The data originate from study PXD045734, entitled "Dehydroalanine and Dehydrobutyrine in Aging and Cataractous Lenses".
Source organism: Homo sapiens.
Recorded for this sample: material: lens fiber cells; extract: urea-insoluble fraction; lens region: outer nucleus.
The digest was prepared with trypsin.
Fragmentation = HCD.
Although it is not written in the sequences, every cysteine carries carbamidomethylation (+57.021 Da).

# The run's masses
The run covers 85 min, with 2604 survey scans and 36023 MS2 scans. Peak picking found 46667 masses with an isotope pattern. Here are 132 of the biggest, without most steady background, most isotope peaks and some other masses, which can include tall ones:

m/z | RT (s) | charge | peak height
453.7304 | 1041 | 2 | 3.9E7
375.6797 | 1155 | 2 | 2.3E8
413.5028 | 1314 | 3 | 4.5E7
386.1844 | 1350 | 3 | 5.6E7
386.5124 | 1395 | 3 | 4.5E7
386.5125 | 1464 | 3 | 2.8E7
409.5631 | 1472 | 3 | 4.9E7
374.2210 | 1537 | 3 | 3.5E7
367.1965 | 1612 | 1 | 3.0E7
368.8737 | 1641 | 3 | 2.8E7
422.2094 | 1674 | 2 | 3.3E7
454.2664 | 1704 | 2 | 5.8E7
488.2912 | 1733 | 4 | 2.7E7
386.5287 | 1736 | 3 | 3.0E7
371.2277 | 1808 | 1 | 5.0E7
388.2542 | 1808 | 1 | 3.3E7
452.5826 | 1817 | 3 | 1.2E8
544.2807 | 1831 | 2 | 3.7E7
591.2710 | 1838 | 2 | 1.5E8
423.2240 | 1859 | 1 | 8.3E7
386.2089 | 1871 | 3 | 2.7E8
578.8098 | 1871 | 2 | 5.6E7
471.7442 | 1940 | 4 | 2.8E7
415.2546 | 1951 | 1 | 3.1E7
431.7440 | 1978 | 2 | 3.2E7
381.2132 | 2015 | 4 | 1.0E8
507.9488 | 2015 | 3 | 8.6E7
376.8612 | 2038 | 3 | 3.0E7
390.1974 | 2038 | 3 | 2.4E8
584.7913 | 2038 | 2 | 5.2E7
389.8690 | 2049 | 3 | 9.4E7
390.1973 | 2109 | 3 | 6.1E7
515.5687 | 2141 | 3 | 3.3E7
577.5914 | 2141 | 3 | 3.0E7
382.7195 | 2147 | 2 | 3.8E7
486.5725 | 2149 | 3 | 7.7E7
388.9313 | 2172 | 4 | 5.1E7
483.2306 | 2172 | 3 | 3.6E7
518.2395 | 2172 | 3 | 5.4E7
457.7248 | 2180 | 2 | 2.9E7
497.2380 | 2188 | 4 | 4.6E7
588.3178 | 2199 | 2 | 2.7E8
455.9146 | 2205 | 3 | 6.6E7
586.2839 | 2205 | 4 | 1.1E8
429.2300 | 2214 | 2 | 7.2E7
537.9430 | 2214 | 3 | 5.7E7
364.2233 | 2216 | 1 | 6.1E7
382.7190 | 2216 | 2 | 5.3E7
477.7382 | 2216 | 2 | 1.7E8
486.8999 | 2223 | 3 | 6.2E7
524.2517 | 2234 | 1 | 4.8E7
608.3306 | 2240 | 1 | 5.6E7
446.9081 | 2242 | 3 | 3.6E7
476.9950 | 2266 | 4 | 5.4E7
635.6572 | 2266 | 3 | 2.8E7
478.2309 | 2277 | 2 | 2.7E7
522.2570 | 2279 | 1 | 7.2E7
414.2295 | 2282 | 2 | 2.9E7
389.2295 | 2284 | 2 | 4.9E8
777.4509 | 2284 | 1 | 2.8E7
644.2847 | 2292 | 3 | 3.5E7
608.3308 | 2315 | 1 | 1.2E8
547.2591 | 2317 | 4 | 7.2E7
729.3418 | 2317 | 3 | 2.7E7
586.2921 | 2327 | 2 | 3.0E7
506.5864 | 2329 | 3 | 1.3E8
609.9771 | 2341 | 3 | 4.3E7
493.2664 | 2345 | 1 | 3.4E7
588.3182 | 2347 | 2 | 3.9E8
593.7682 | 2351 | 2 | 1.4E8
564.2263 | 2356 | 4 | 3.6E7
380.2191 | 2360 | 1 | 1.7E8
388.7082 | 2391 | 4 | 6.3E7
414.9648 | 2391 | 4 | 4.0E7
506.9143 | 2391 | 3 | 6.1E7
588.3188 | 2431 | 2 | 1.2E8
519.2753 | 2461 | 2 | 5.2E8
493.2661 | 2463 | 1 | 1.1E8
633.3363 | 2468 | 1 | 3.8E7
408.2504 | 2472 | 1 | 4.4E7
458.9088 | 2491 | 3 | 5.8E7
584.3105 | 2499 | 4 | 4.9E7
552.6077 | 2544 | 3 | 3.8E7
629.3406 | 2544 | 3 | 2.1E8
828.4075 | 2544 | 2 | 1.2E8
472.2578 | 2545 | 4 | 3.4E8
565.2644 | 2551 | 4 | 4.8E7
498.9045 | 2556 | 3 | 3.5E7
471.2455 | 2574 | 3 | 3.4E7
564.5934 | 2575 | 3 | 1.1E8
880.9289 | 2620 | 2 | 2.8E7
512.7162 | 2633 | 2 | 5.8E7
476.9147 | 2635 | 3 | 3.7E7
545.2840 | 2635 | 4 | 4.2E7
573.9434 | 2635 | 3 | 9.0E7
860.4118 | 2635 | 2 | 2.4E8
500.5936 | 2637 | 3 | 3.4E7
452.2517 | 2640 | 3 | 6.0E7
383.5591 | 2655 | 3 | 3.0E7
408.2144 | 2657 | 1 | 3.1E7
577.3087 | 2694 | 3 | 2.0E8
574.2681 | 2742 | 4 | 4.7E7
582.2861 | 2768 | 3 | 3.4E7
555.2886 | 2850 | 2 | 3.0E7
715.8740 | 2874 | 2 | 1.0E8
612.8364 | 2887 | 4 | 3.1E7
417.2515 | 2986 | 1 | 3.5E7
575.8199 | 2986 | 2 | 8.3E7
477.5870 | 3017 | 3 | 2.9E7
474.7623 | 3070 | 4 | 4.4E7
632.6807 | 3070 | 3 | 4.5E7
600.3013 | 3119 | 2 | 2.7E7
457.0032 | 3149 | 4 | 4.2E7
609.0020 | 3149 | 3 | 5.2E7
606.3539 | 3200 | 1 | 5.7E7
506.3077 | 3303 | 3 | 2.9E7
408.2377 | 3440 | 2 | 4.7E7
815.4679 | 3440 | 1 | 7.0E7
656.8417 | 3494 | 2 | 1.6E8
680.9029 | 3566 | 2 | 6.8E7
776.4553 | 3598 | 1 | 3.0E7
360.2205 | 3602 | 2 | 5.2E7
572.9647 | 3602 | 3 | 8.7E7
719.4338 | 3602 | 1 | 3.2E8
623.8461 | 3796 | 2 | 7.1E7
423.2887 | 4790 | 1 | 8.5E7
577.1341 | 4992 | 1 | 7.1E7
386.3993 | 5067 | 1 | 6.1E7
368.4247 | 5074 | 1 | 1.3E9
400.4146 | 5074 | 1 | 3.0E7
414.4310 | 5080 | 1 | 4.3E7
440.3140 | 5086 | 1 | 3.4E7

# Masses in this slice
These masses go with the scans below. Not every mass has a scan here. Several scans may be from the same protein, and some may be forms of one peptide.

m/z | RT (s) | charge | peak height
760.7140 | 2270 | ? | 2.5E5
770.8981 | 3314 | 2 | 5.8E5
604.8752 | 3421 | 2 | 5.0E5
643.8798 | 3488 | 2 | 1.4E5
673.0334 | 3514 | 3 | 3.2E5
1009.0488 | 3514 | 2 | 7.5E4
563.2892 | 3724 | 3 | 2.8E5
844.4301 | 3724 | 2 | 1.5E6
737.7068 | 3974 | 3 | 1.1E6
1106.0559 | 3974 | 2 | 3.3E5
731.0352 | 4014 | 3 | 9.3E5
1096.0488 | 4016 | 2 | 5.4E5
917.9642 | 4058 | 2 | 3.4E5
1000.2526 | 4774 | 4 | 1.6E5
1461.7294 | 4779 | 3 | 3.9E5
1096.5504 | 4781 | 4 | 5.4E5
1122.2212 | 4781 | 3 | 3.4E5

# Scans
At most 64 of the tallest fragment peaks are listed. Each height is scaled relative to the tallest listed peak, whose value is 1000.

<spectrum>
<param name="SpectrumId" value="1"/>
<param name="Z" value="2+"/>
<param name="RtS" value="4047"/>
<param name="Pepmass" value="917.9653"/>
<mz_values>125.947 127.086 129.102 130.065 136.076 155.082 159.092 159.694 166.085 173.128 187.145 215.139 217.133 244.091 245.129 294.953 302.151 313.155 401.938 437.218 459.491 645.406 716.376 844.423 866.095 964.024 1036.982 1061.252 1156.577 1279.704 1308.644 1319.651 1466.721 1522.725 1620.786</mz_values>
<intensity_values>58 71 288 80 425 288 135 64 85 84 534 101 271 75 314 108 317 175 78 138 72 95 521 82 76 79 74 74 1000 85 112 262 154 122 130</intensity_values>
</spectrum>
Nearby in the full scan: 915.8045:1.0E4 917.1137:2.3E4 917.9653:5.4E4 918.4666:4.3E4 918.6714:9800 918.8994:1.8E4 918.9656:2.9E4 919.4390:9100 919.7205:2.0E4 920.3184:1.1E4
Ranked matches:
* TLGPFYPSRLFDQFF	secure, 99%
From: Alpha-crystallin A chain (CRYAA, P02489)
Peak identities: GP-28 internal (127.086) | imm. Y (136.076) | GP internal (155.082) | y1 (166.085) | a2 (187.145) | b2 (215.139) | PF-28 internal (217.133) | DQ internal (244.091) | PF internal (245.129) | GPF internal (302.151) | y2 (313.155) | PSRLFD internal (716.376) | y9 (1156.577) | b11 (1279.704) | y10 (1319.651) | y11 (1466.721) | y13 (1620.786)

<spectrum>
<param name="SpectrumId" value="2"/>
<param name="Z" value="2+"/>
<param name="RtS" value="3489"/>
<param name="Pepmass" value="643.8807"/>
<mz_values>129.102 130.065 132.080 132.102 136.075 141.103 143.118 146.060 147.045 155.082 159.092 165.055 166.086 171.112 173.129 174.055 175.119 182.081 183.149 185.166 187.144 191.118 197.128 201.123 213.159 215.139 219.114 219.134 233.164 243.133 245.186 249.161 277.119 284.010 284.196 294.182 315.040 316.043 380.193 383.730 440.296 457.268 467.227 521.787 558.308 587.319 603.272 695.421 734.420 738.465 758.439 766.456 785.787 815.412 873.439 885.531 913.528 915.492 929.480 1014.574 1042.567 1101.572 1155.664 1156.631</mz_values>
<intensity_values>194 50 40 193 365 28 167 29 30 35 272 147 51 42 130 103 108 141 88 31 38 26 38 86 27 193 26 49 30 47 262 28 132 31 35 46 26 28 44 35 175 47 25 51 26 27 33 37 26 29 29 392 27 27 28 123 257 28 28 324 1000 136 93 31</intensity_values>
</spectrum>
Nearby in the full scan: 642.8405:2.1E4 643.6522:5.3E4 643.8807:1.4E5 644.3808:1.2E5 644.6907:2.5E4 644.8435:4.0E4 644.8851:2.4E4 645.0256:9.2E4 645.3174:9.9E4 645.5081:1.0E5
Ranked matches:
* GIIRPGTAFELL	secure, 99%
From: Plectin (PLEC, Q15149)
Peak identities: y1 (132.102) | a2 (143.118) | PG internal (155.082) | b2 (171.112) | AF-28 internal (191.118) | EL-28 internal (215.139) | AF internal (219.114) | EL internal (243.133) | y2 (245.186) | FE internal (277.119) | b3 (284.196) | b8(2+) (383.730) | b4 (440.296) | b9(2+) (457.268) | b10(2+) (521.787) | PGTAFE internal (603.272) | b7 (695.421) | a8 (738.465) | b8 (766.456) | a9 (885.531) | b9 (913.528) | a10 (1014.574) | b10 (1042.567) | b11 (1155.664)

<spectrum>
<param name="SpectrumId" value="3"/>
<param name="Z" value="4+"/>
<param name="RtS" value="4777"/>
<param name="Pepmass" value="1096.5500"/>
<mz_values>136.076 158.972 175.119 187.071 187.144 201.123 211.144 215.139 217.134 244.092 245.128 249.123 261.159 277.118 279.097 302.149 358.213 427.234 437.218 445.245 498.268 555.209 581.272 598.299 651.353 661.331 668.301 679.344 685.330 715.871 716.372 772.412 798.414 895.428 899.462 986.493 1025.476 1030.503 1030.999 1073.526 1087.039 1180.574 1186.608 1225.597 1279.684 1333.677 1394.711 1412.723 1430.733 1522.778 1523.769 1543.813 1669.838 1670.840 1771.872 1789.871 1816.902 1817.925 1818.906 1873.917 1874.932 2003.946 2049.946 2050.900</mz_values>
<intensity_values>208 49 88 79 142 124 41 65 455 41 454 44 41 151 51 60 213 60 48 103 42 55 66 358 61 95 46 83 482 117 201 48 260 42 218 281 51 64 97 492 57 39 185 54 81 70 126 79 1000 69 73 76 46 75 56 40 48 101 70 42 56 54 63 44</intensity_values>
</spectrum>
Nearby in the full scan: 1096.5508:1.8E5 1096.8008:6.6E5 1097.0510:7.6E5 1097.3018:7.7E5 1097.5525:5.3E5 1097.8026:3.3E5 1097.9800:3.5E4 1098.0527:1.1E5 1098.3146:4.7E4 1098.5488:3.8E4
Ranked matches:
* TLGPFYPSRLFDQFFGEGLFEYDLLPFLSSTISPYYR	secure, 99%
From: Alpha-crystallin A chain (CRYAA, P02489)
Peak identities: imm. Y (136.076) | y1 (175.119) | GE internal (187.071) | a2 (187.144) | LS internal (201.123) | LP internal (211.144) | b2 (215.139) | PF-28 internal (217.134) | DQ internal (244.092) | PF internal (245.128) | FE-28 internal (249.123) | LF internal (261.159) | FE internal (277.118) | YD internal (279.097) | GPF internal (302.149) | LPF internal (358.213) | PFLS internal (445.245) | b5-18 (498.268) | FEYD internal (555.209) | y4-17 (581.272) | y4 (598.299) | a6 (651.353) | b6-18 (661.331) | y5-17 (668.301) | b6 (679.344) | y5 (685.330) | y12(2+) (715.871) | PSRLFD internal (716.372) | y13(2+) (772.412) | y6 (798.414) | y7 (899.462) | y8 (986.493) | b18(2+) (1030.503) | b18(2+) isotope (1030.999) | y9 (1073.526) | b19(2+) (1087.039) | y10 (1186.608) | b11 (1279.684) | y11 (1333.677) | b12 (1394.711) | y12-18 (1412.723) | y12 (1430.733) | b13 (1522.778) | b13 isotope (1523.769) | y13 (1543.813) | b14 (1669.838) | b14 isotope (1670.840) | b15 (1816.902) | b16 (1873.917) | b16 isotope (1874.932)

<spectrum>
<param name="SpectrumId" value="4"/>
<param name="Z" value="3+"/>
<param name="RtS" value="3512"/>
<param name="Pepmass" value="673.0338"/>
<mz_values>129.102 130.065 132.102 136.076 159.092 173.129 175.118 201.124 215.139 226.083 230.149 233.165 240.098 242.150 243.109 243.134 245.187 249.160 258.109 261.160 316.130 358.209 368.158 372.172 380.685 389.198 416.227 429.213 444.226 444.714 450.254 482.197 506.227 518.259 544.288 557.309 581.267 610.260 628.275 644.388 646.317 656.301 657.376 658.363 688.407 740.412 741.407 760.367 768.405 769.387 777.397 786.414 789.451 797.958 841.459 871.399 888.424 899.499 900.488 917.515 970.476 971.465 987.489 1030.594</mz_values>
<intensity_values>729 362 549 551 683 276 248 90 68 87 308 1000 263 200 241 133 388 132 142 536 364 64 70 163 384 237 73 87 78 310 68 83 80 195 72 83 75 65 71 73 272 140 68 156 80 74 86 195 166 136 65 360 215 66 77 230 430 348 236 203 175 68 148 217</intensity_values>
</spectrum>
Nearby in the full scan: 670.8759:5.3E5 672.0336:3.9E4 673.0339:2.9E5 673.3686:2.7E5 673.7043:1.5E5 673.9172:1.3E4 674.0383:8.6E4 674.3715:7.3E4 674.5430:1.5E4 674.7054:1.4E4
Ranked matches:
* FLEQQNQVLQTKWELL	secure, 99%
From: Keratin, type II cytoskeletal 1 (KRT1, P04264) (or a close relative), a common contaminant
Peak identities: y1 (132.102) | imm. W (159.092) | LE-28 internal (215.139) | TK internal (230.149) | a2 (233.165) | EQ-18 internal (240.098) | LQ internal (242.150) | QN internal (243.109) | LE internal (243.134) | y2 (245.187) | EQ internal (258.109) | b2 (261.160) | WE internal (316.130) | QTK internal (358.209) | TKW internal (416.227) | WEL internal (429.213) | KWE internal (444.226) | y7-18(2+) (450.254) | b4 (518.259) | QTKW internal (544.288) | KWEL internal (557.309) | b5 (646.317) | y5 (688.407) | y12-18(2+) (741.407) | b6 (760.367) | y6 (789.451) | b7-17 (871.399) | b7 (888.424) | y7-18 (899.499) | y7-17 (900.488) | y7 (917.515) | b8-17 (970.476) | b8 (987.489) | y8 (1030.594)

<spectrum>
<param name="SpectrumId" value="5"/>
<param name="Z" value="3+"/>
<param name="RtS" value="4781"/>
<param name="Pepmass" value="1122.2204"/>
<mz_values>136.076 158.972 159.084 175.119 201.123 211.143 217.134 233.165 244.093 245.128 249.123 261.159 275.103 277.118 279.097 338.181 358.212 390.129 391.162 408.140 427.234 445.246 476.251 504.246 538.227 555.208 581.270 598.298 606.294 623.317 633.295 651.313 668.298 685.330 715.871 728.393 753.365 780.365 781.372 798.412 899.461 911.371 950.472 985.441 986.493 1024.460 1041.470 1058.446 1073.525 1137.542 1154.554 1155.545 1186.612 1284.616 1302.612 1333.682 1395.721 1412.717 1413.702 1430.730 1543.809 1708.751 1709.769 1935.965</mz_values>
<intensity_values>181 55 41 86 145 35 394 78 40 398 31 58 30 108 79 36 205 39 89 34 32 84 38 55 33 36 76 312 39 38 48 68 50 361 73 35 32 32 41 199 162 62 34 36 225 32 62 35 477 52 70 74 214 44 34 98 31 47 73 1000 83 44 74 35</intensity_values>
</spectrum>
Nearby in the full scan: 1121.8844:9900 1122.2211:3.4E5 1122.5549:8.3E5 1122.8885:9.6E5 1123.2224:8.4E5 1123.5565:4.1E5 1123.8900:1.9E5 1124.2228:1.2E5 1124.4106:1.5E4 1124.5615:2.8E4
Compared with scan 3, the neutral mass is about 1018.53 Da lighter. Recurring here: scan 3's y7, y8, y9, y10, y11, y12, y12(2+) and y13. Moved by the same mass: that scan's b11 to 261.159 (b2 here), b13 to 504.246 (b4 here), b14 to 651.313 (b5 here).
Ranked matches:
* LFDQFFGEGLFEYDLLPFLSSTISPYYR	secure, 99%
From: Alpha-crystallin A chain (CRYAA, P02489)
Peak identities: imm. Y (136.076) | y1 (175.119) | LS internal (201.123) | LP internal (211.143) | PF-28 internal (217.134) | a2 (233.165) | DQ internal (244.093) | PF internal (245.128) | FE-28 internal (249.123) | b2 (261.159) | FE internal (277.118) | YD internal (279.097) | y2 (338.181) | LPF internal (358.212) | EYD-18 internal (390.129) | FDQ internal (391.162) | EYD internal (408.140) | PFLS internal (445.246) | a4 (476.251) | b4 (504.246) | FDQF internal (538.227) | FEYD internal (555.208) | y4-17 (581.270) | y4 (598.298) | a5 (623.317) | b5 (651.313) | y5-17 (668.298) | y5 (685.330) | y12(2+) (715.871) | b6-18 (780.365) | y6 (798.412) | y7 (899.461) | y8 (986.493) | b9 (1041.470) | y9 (1073.525) | b10 (1154.554) | y10 (1186.612) | y11 (1333.682) | y12-18 (1412.717) | y12-17 (1413.702) | y12 (1430.730) | y13 (1543.809) | b14 (1708.751)

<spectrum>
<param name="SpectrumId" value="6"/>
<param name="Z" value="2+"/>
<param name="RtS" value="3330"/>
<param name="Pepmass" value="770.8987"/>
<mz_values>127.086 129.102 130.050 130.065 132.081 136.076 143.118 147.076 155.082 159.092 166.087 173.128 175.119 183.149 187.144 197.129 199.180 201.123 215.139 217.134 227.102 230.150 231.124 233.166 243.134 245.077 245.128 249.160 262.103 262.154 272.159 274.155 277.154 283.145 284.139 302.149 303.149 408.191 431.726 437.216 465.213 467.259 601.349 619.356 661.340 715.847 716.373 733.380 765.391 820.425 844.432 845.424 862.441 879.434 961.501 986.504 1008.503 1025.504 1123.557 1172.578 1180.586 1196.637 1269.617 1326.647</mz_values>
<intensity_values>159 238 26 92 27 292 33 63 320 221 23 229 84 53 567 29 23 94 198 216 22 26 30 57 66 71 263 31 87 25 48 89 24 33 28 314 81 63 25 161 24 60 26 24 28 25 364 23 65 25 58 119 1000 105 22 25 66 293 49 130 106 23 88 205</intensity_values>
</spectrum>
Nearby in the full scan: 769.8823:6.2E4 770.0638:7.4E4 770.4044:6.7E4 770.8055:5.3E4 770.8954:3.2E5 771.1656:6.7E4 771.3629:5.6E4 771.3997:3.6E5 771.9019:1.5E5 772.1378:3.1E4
Compared with scan 1, this peptide measures about 294.13 Da lighter. The peaks in common include that scan's b2. Shifted by that mass: that scan's y9 to 862.441 (y7 here), y10 to 1025.504 (y8 here), y11 to 1172.578 (y9 here), y13 to 1326.647 (y11 here).
Ranked matches:
* TLGPFYPSRLFDQ	secure, 99%
From: Alpha-crystallin A chain (CRYAA, P02489)
Peak identities: GP-28 internal (127.086) | y1-17 (130.050) | imm. Y (136.076) | y1 (147.076) | GP internal (155.082) | a2 (187.144) | b2-18 (197.129) | b2 (215.139) | PF-28 internal (217.134) | y2-17 (245.077) | PF internal (245.128) | y2 (262.103) | b3 (272.159) | GPF internal (302.149) | PFY internal (408.191) | y7(2+) (431.726) | GPFY internal (465.213) | PSRLF internal (601.349) | b6-18 (661.340) | PSRLFD internal (716.373) | y6 (765.391) | y7-18 (844.432) | b8-18 (845.424) | y7 (862.441) | y8 (1025.504) | y9 (1172.578) | y10 (1269.617) | y11 (1326.647)

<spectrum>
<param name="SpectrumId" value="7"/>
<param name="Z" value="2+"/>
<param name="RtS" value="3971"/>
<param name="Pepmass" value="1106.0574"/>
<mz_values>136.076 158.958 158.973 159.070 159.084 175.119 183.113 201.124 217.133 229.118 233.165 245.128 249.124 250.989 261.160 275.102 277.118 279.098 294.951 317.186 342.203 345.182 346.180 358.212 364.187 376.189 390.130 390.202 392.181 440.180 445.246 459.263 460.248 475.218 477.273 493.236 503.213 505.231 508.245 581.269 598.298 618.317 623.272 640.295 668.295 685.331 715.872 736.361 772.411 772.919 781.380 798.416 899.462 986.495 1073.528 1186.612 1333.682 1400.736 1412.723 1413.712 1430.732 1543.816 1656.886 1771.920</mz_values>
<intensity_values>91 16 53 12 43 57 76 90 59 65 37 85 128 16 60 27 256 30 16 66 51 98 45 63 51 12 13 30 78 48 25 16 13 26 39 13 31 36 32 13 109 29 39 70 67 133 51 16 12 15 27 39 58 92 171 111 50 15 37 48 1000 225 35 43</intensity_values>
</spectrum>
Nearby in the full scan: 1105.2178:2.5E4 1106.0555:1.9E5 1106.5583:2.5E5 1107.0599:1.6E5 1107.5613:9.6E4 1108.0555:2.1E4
Relative to scan 5, the neutral mass is about 1153.54 Da lighter. Recurring here: that scan's y7, y8, y9, y10, y11, y12, y12(2+) and y13.
Ranked matches:
* FEYDLLPFLSSTISPYYR	secure, 99%
From: Alpha-crystallin A chain (CRYAA, P02489)
Peak identities: imm. Y (136.076) | y1 (175.119) | LS-18 internal (183.113) | LS internal (201.124) | PF-28 internal (217.133) | DL internal (229.118) | FL-28 internal (233.165) | PF internal (245.128) | a2 (249.124) | FL internal (261.160) | b2 (277.118) | YD internal (279.098) | DLL internal (342.203) | LPF internal (358.212) | YDL internal (392.181) | b3 (440.180) | PFLS internal (445.246) | y4-17 (581.269) | y4 (598.298) | a5 (640.295) | b5 (668.295) | y5 (685.331) | y12(2+) (715.872) | y13(2+) (772.411) | y13(2+) isotope (772.919) | b6 (781.380) | y6 (798.416) | y7 (899.462) | y8 (986.495) | y9 (1073.528) | y10 (1186.612) | y11 (1333.682) | y12-18 (1412.723) | y12 (1430.732) | y13 (1543.816) | y15 (1771.920)

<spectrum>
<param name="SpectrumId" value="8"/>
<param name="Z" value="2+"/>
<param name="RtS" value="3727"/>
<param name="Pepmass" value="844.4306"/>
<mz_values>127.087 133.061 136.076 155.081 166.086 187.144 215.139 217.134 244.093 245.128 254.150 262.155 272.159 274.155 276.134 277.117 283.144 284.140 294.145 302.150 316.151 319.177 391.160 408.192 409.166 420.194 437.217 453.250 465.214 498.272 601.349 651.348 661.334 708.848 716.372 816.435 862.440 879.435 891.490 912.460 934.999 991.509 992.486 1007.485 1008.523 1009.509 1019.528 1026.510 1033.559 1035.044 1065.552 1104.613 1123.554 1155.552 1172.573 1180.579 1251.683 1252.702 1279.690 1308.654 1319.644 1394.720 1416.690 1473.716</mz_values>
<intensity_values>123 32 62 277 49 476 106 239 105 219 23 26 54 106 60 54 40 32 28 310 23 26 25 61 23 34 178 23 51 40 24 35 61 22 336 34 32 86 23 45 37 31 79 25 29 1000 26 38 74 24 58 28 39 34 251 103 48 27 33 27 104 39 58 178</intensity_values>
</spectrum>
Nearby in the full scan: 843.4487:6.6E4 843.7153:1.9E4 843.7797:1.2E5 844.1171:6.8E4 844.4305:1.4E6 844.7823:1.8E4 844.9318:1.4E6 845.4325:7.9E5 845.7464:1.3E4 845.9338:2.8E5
Relative to scan 6, the neutral mass is about 147.06 Da heavier. Shared peaks include scan 6's b2 and b3. Shifted by that mass: scan 6's y1 to 294.145 (y2 here), y2 to 409.166 (y3 here), y6 to 912.460 (y7 here), y7 to 1009.509 (y8 here), y8 to 1172.573 (y9 here).
Ranked matches:
* TLGPFYPSRLFDQF	secure, 99%
From: Alpha-crystallin A chain (CRYAA, P02489)
Peak identities: GP-28 internal (127.087) | imm. Y (136.076) | GP internal (155.081) | y1 (166.086) | a2 (187.144) | b2 (215.139) | PF-28 internal (217.134) | DQ internal (244.093) | PF internal (245.128) | b3-18 (254.150) | b3 (272.159) | y2-18 (276.134) | y2-17 (277.117) | y2 (294.145) | GPF internal (302.150) | y3-18 (391.160) | PFY internal (408.192) | y3 (409.166) | GPFY internal (465.214) | b5-18 (498.272) | PSRLF internal (601.349) | b6-18 (661.334) | y11(2+) (708.848) | PSRLFD internal (716.372) | y7 (912.460) | y8-18 (991.509) | y8-17 (992.486) | y8 (1009.509) | b9 (1019.528) | y9-17 (1155.552) | y9 (1172.573) | a11 (1251.683) | b11 (1279.690) | y10 (1319.644) | b12 (1394.720) | y11 (1416.690) | y12 (1473.716)

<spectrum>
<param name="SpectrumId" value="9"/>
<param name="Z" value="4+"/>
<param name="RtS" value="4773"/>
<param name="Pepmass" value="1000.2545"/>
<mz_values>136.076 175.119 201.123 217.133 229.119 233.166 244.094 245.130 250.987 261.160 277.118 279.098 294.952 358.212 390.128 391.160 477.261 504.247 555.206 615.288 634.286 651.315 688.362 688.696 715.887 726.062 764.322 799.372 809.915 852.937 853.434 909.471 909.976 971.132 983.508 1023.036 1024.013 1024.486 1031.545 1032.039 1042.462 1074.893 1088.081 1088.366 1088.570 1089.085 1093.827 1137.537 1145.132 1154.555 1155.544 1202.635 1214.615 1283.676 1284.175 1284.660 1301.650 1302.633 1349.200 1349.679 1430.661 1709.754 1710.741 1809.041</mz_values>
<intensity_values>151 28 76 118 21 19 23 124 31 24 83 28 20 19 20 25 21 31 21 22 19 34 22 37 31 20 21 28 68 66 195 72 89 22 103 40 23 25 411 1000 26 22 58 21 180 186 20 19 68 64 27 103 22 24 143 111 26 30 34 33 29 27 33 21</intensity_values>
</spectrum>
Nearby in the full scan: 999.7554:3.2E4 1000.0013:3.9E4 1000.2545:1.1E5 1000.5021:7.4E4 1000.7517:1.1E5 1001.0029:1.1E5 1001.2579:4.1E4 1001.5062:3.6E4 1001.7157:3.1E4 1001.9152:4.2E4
Ranked matches:
* LFDQFFGEGLFEYDLLPFLSSTISPYYRQ(+0.98)SLFR as its M+1 isotope	probable, 85%
* anything else	outside chance, 15%
From: Alpha-crystallin A chain (CRYAA, P02489)
Peak identities: imm. Y (136.076) | y1 (175.119) | LS internal (201.123) | PF-28 internal (217.133) | DL internal (229.119) | a2 (233.166) | DQ internal (244.094) | PF internal (245.130) | b2 (261.160) | FE internal (277.118) | YD internal (279.098) | LPF internal (358.212) | FDQ internal (391.160) | b4 (504.247) | FEYD internal (555.206) | b5-17 (634.286) | b5 (651.315) | y17(3+) (688.362) | y17(3+) isotope (688.696) | y11(2+) (715.887) | y18(3+) (726.062) | y13(2+) (809.915) | y14(2+) (853.434) | y15(2+) (909.976) | y16(2+) (983.508) | y17-18(2+) (1023.036) | y17(2+) (1032.039) | y18(2+) (1088.570) | b10-17 (1137.537) | y19(2+) (1145.132) | b10 (1154.555) | y20(2+) (1202.635) | y21(2+) (1284.175) | b12 (1430.661)

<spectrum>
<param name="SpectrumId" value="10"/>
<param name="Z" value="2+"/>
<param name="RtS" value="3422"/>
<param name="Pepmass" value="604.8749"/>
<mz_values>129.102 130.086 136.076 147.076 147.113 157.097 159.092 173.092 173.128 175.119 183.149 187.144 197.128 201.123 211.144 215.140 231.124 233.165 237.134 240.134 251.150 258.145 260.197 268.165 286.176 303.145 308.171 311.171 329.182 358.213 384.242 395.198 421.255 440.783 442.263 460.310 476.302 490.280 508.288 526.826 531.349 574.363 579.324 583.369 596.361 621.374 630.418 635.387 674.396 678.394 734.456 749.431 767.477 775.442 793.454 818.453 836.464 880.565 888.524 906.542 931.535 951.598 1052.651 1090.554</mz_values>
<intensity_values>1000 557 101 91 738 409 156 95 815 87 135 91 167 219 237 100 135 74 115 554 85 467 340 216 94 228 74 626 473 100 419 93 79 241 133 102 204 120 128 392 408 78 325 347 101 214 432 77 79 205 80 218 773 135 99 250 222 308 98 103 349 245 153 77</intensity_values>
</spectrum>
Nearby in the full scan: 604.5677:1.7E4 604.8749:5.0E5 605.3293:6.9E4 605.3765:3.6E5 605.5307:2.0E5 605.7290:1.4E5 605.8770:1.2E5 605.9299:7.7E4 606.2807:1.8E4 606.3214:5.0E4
Ranked matches:
* KQ(+0.98)LHIAEKLK	probable, 95%
From: Centromere protein F (CENPF, P49454)
Peak identities: y1-18 (129.102) | y1-17 (130.086) | y1 (147.113) | b2-18 (240.134) | b2 (258.145) | y2 (260.197) | y5-17(2+) (286.176) | AEK-18 internal (311.171) | AEK internal (329.182) | IAEK internal (442.263) | y8(2+) (476.302) | b4-18 (490.280) | b4 (508.288) | p-17(2+) (596.361) | b5 (621.374) | b6-18 (674.396) | b8-18 (931.535) | y8 (951.598)

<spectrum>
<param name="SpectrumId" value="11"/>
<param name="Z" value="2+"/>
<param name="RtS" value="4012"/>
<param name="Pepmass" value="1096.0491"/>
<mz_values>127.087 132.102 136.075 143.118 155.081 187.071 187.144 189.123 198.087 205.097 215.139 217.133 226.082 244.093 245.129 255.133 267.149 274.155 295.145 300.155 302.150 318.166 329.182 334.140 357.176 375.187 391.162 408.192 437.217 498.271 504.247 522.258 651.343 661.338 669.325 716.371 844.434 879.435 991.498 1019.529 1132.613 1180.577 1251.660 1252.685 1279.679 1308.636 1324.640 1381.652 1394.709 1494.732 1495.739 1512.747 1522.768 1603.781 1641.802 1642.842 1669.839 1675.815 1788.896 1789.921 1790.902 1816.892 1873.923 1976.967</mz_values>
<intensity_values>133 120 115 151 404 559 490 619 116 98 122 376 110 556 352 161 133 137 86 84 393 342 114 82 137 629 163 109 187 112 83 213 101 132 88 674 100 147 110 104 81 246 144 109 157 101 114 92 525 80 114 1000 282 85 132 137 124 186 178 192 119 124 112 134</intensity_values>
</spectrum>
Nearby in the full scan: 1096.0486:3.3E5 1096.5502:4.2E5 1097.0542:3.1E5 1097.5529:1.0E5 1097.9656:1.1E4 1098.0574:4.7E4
Compared with scan 1, this peptide measures about 356.17 Da heavier. The peaks in common include that scan's b2 and b11. Shifted by that mass: that scan's y1 to 522.258 (y5 here), y2 to 669.325 (y6 here), y9 to 1512.747 (y13 here), y10 to 1675.815 (y14 here), y13 to 1976.967 (y17 here).
Ranked matches:
* TLGPFYPSRLFDQFFGEGL	secure, 99%
From: Alpha-crystallin A chain (CRYAA, P02489)
Peak identities: GP-28 internal (127.087) | y1 (132.102) | imm. Y (136.075) | GP internal (155.081) | GE internal (187.071) | a2 (187.144) | y2 (189.123) | FG internal (205.097) | b2 (215.139) | PF-28 internal (217.133) | DQ internal (244.093) | PF internal (245.129) | FF-28 internal (267.149) | FF internal (295.145) | y3-18 (300.155) | GPF internal (302.150) | y3 (318.166) | FGE internal (334.140) | y4-18 (357.176) | y4 (375.187) | FDQ internal (391.162) | PFY internal (408.192) | b5-18 (498.271) | y5-18 (504.247) | y5 (522.258) | b6-18 (661.338) | y6 (669.325) | PSRLFD internal (716.371) | b9 (1019.529) | b10 (1132.613) | b11 (1279.679) | b12 (1394.709) | y13-18 (1494.732) | y13-18 isotope (1495.739) | y13 (1512.747) | b13 (1522.768) | b14 (1669.839) | y14 (1675.815) | b15 (1816.892) | b16 (1873.923) | y17 (1976.967)

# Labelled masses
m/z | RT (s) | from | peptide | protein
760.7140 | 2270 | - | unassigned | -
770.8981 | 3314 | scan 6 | TLGPFYPSRLFDQ | CRYAA
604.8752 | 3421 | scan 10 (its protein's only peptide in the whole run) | KQ(+0.98)LHIAEKLK | CENPF (rests on one peptide)
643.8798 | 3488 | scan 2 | GIIRPGTAFELL | PLEC
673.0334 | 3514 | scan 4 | FLEQQNQVLQTKWELL | KRT1 (or a close relative), a contaminant
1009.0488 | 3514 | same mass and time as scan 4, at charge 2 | FLEQQNQVLQTKWELL | KRT1 (or a close relative), a contaminant
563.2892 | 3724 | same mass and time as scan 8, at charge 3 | TLGPFYPSRLFDQF | CRYAA
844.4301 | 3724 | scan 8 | TLGPFYPSRLFDQF | CRYAA
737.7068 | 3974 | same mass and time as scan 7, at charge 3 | FEYDLLPFLSSTISPYYR | CRYAA
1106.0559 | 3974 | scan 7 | FEYDLLPFLSSTISPYYR | CRYAA
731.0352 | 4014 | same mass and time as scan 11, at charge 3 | TLGPFYPSRLFDQFFGEGL | CRYAA
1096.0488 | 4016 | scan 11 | TLGPFYPSRLFDQFFGEGL | CRYAA
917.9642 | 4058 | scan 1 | TLGPFYPSRLFDQFF | CRYAA
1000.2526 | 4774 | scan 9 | LFDQFFGEGLFEYDLLPFLSSTISPYYRQ(+0.98)SLFR as its M+1 isotope | CRYAA
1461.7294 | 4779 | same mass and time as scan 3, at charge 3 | TLGPFYPSRLFDQFFGEGLFEYDLLPFLSSTISPYYR | CRYAA
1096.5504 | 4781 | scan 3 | TLGPFYPSRLFDQFFGEGLFEYDLLPFLSSTISPYYR | CRYAA
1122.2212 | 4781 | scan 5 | LFDQFFGEGLFEYDLLPFLSSTISPYYR | CRYAA

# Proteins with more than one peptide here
- Scans 1, 3, 5, 6, 7, 8, 9 and 11: 8 peptides of Alpha-crystallin A chain (CRYAA, P02489). These scans cover residues 13-54 of its 173 residues.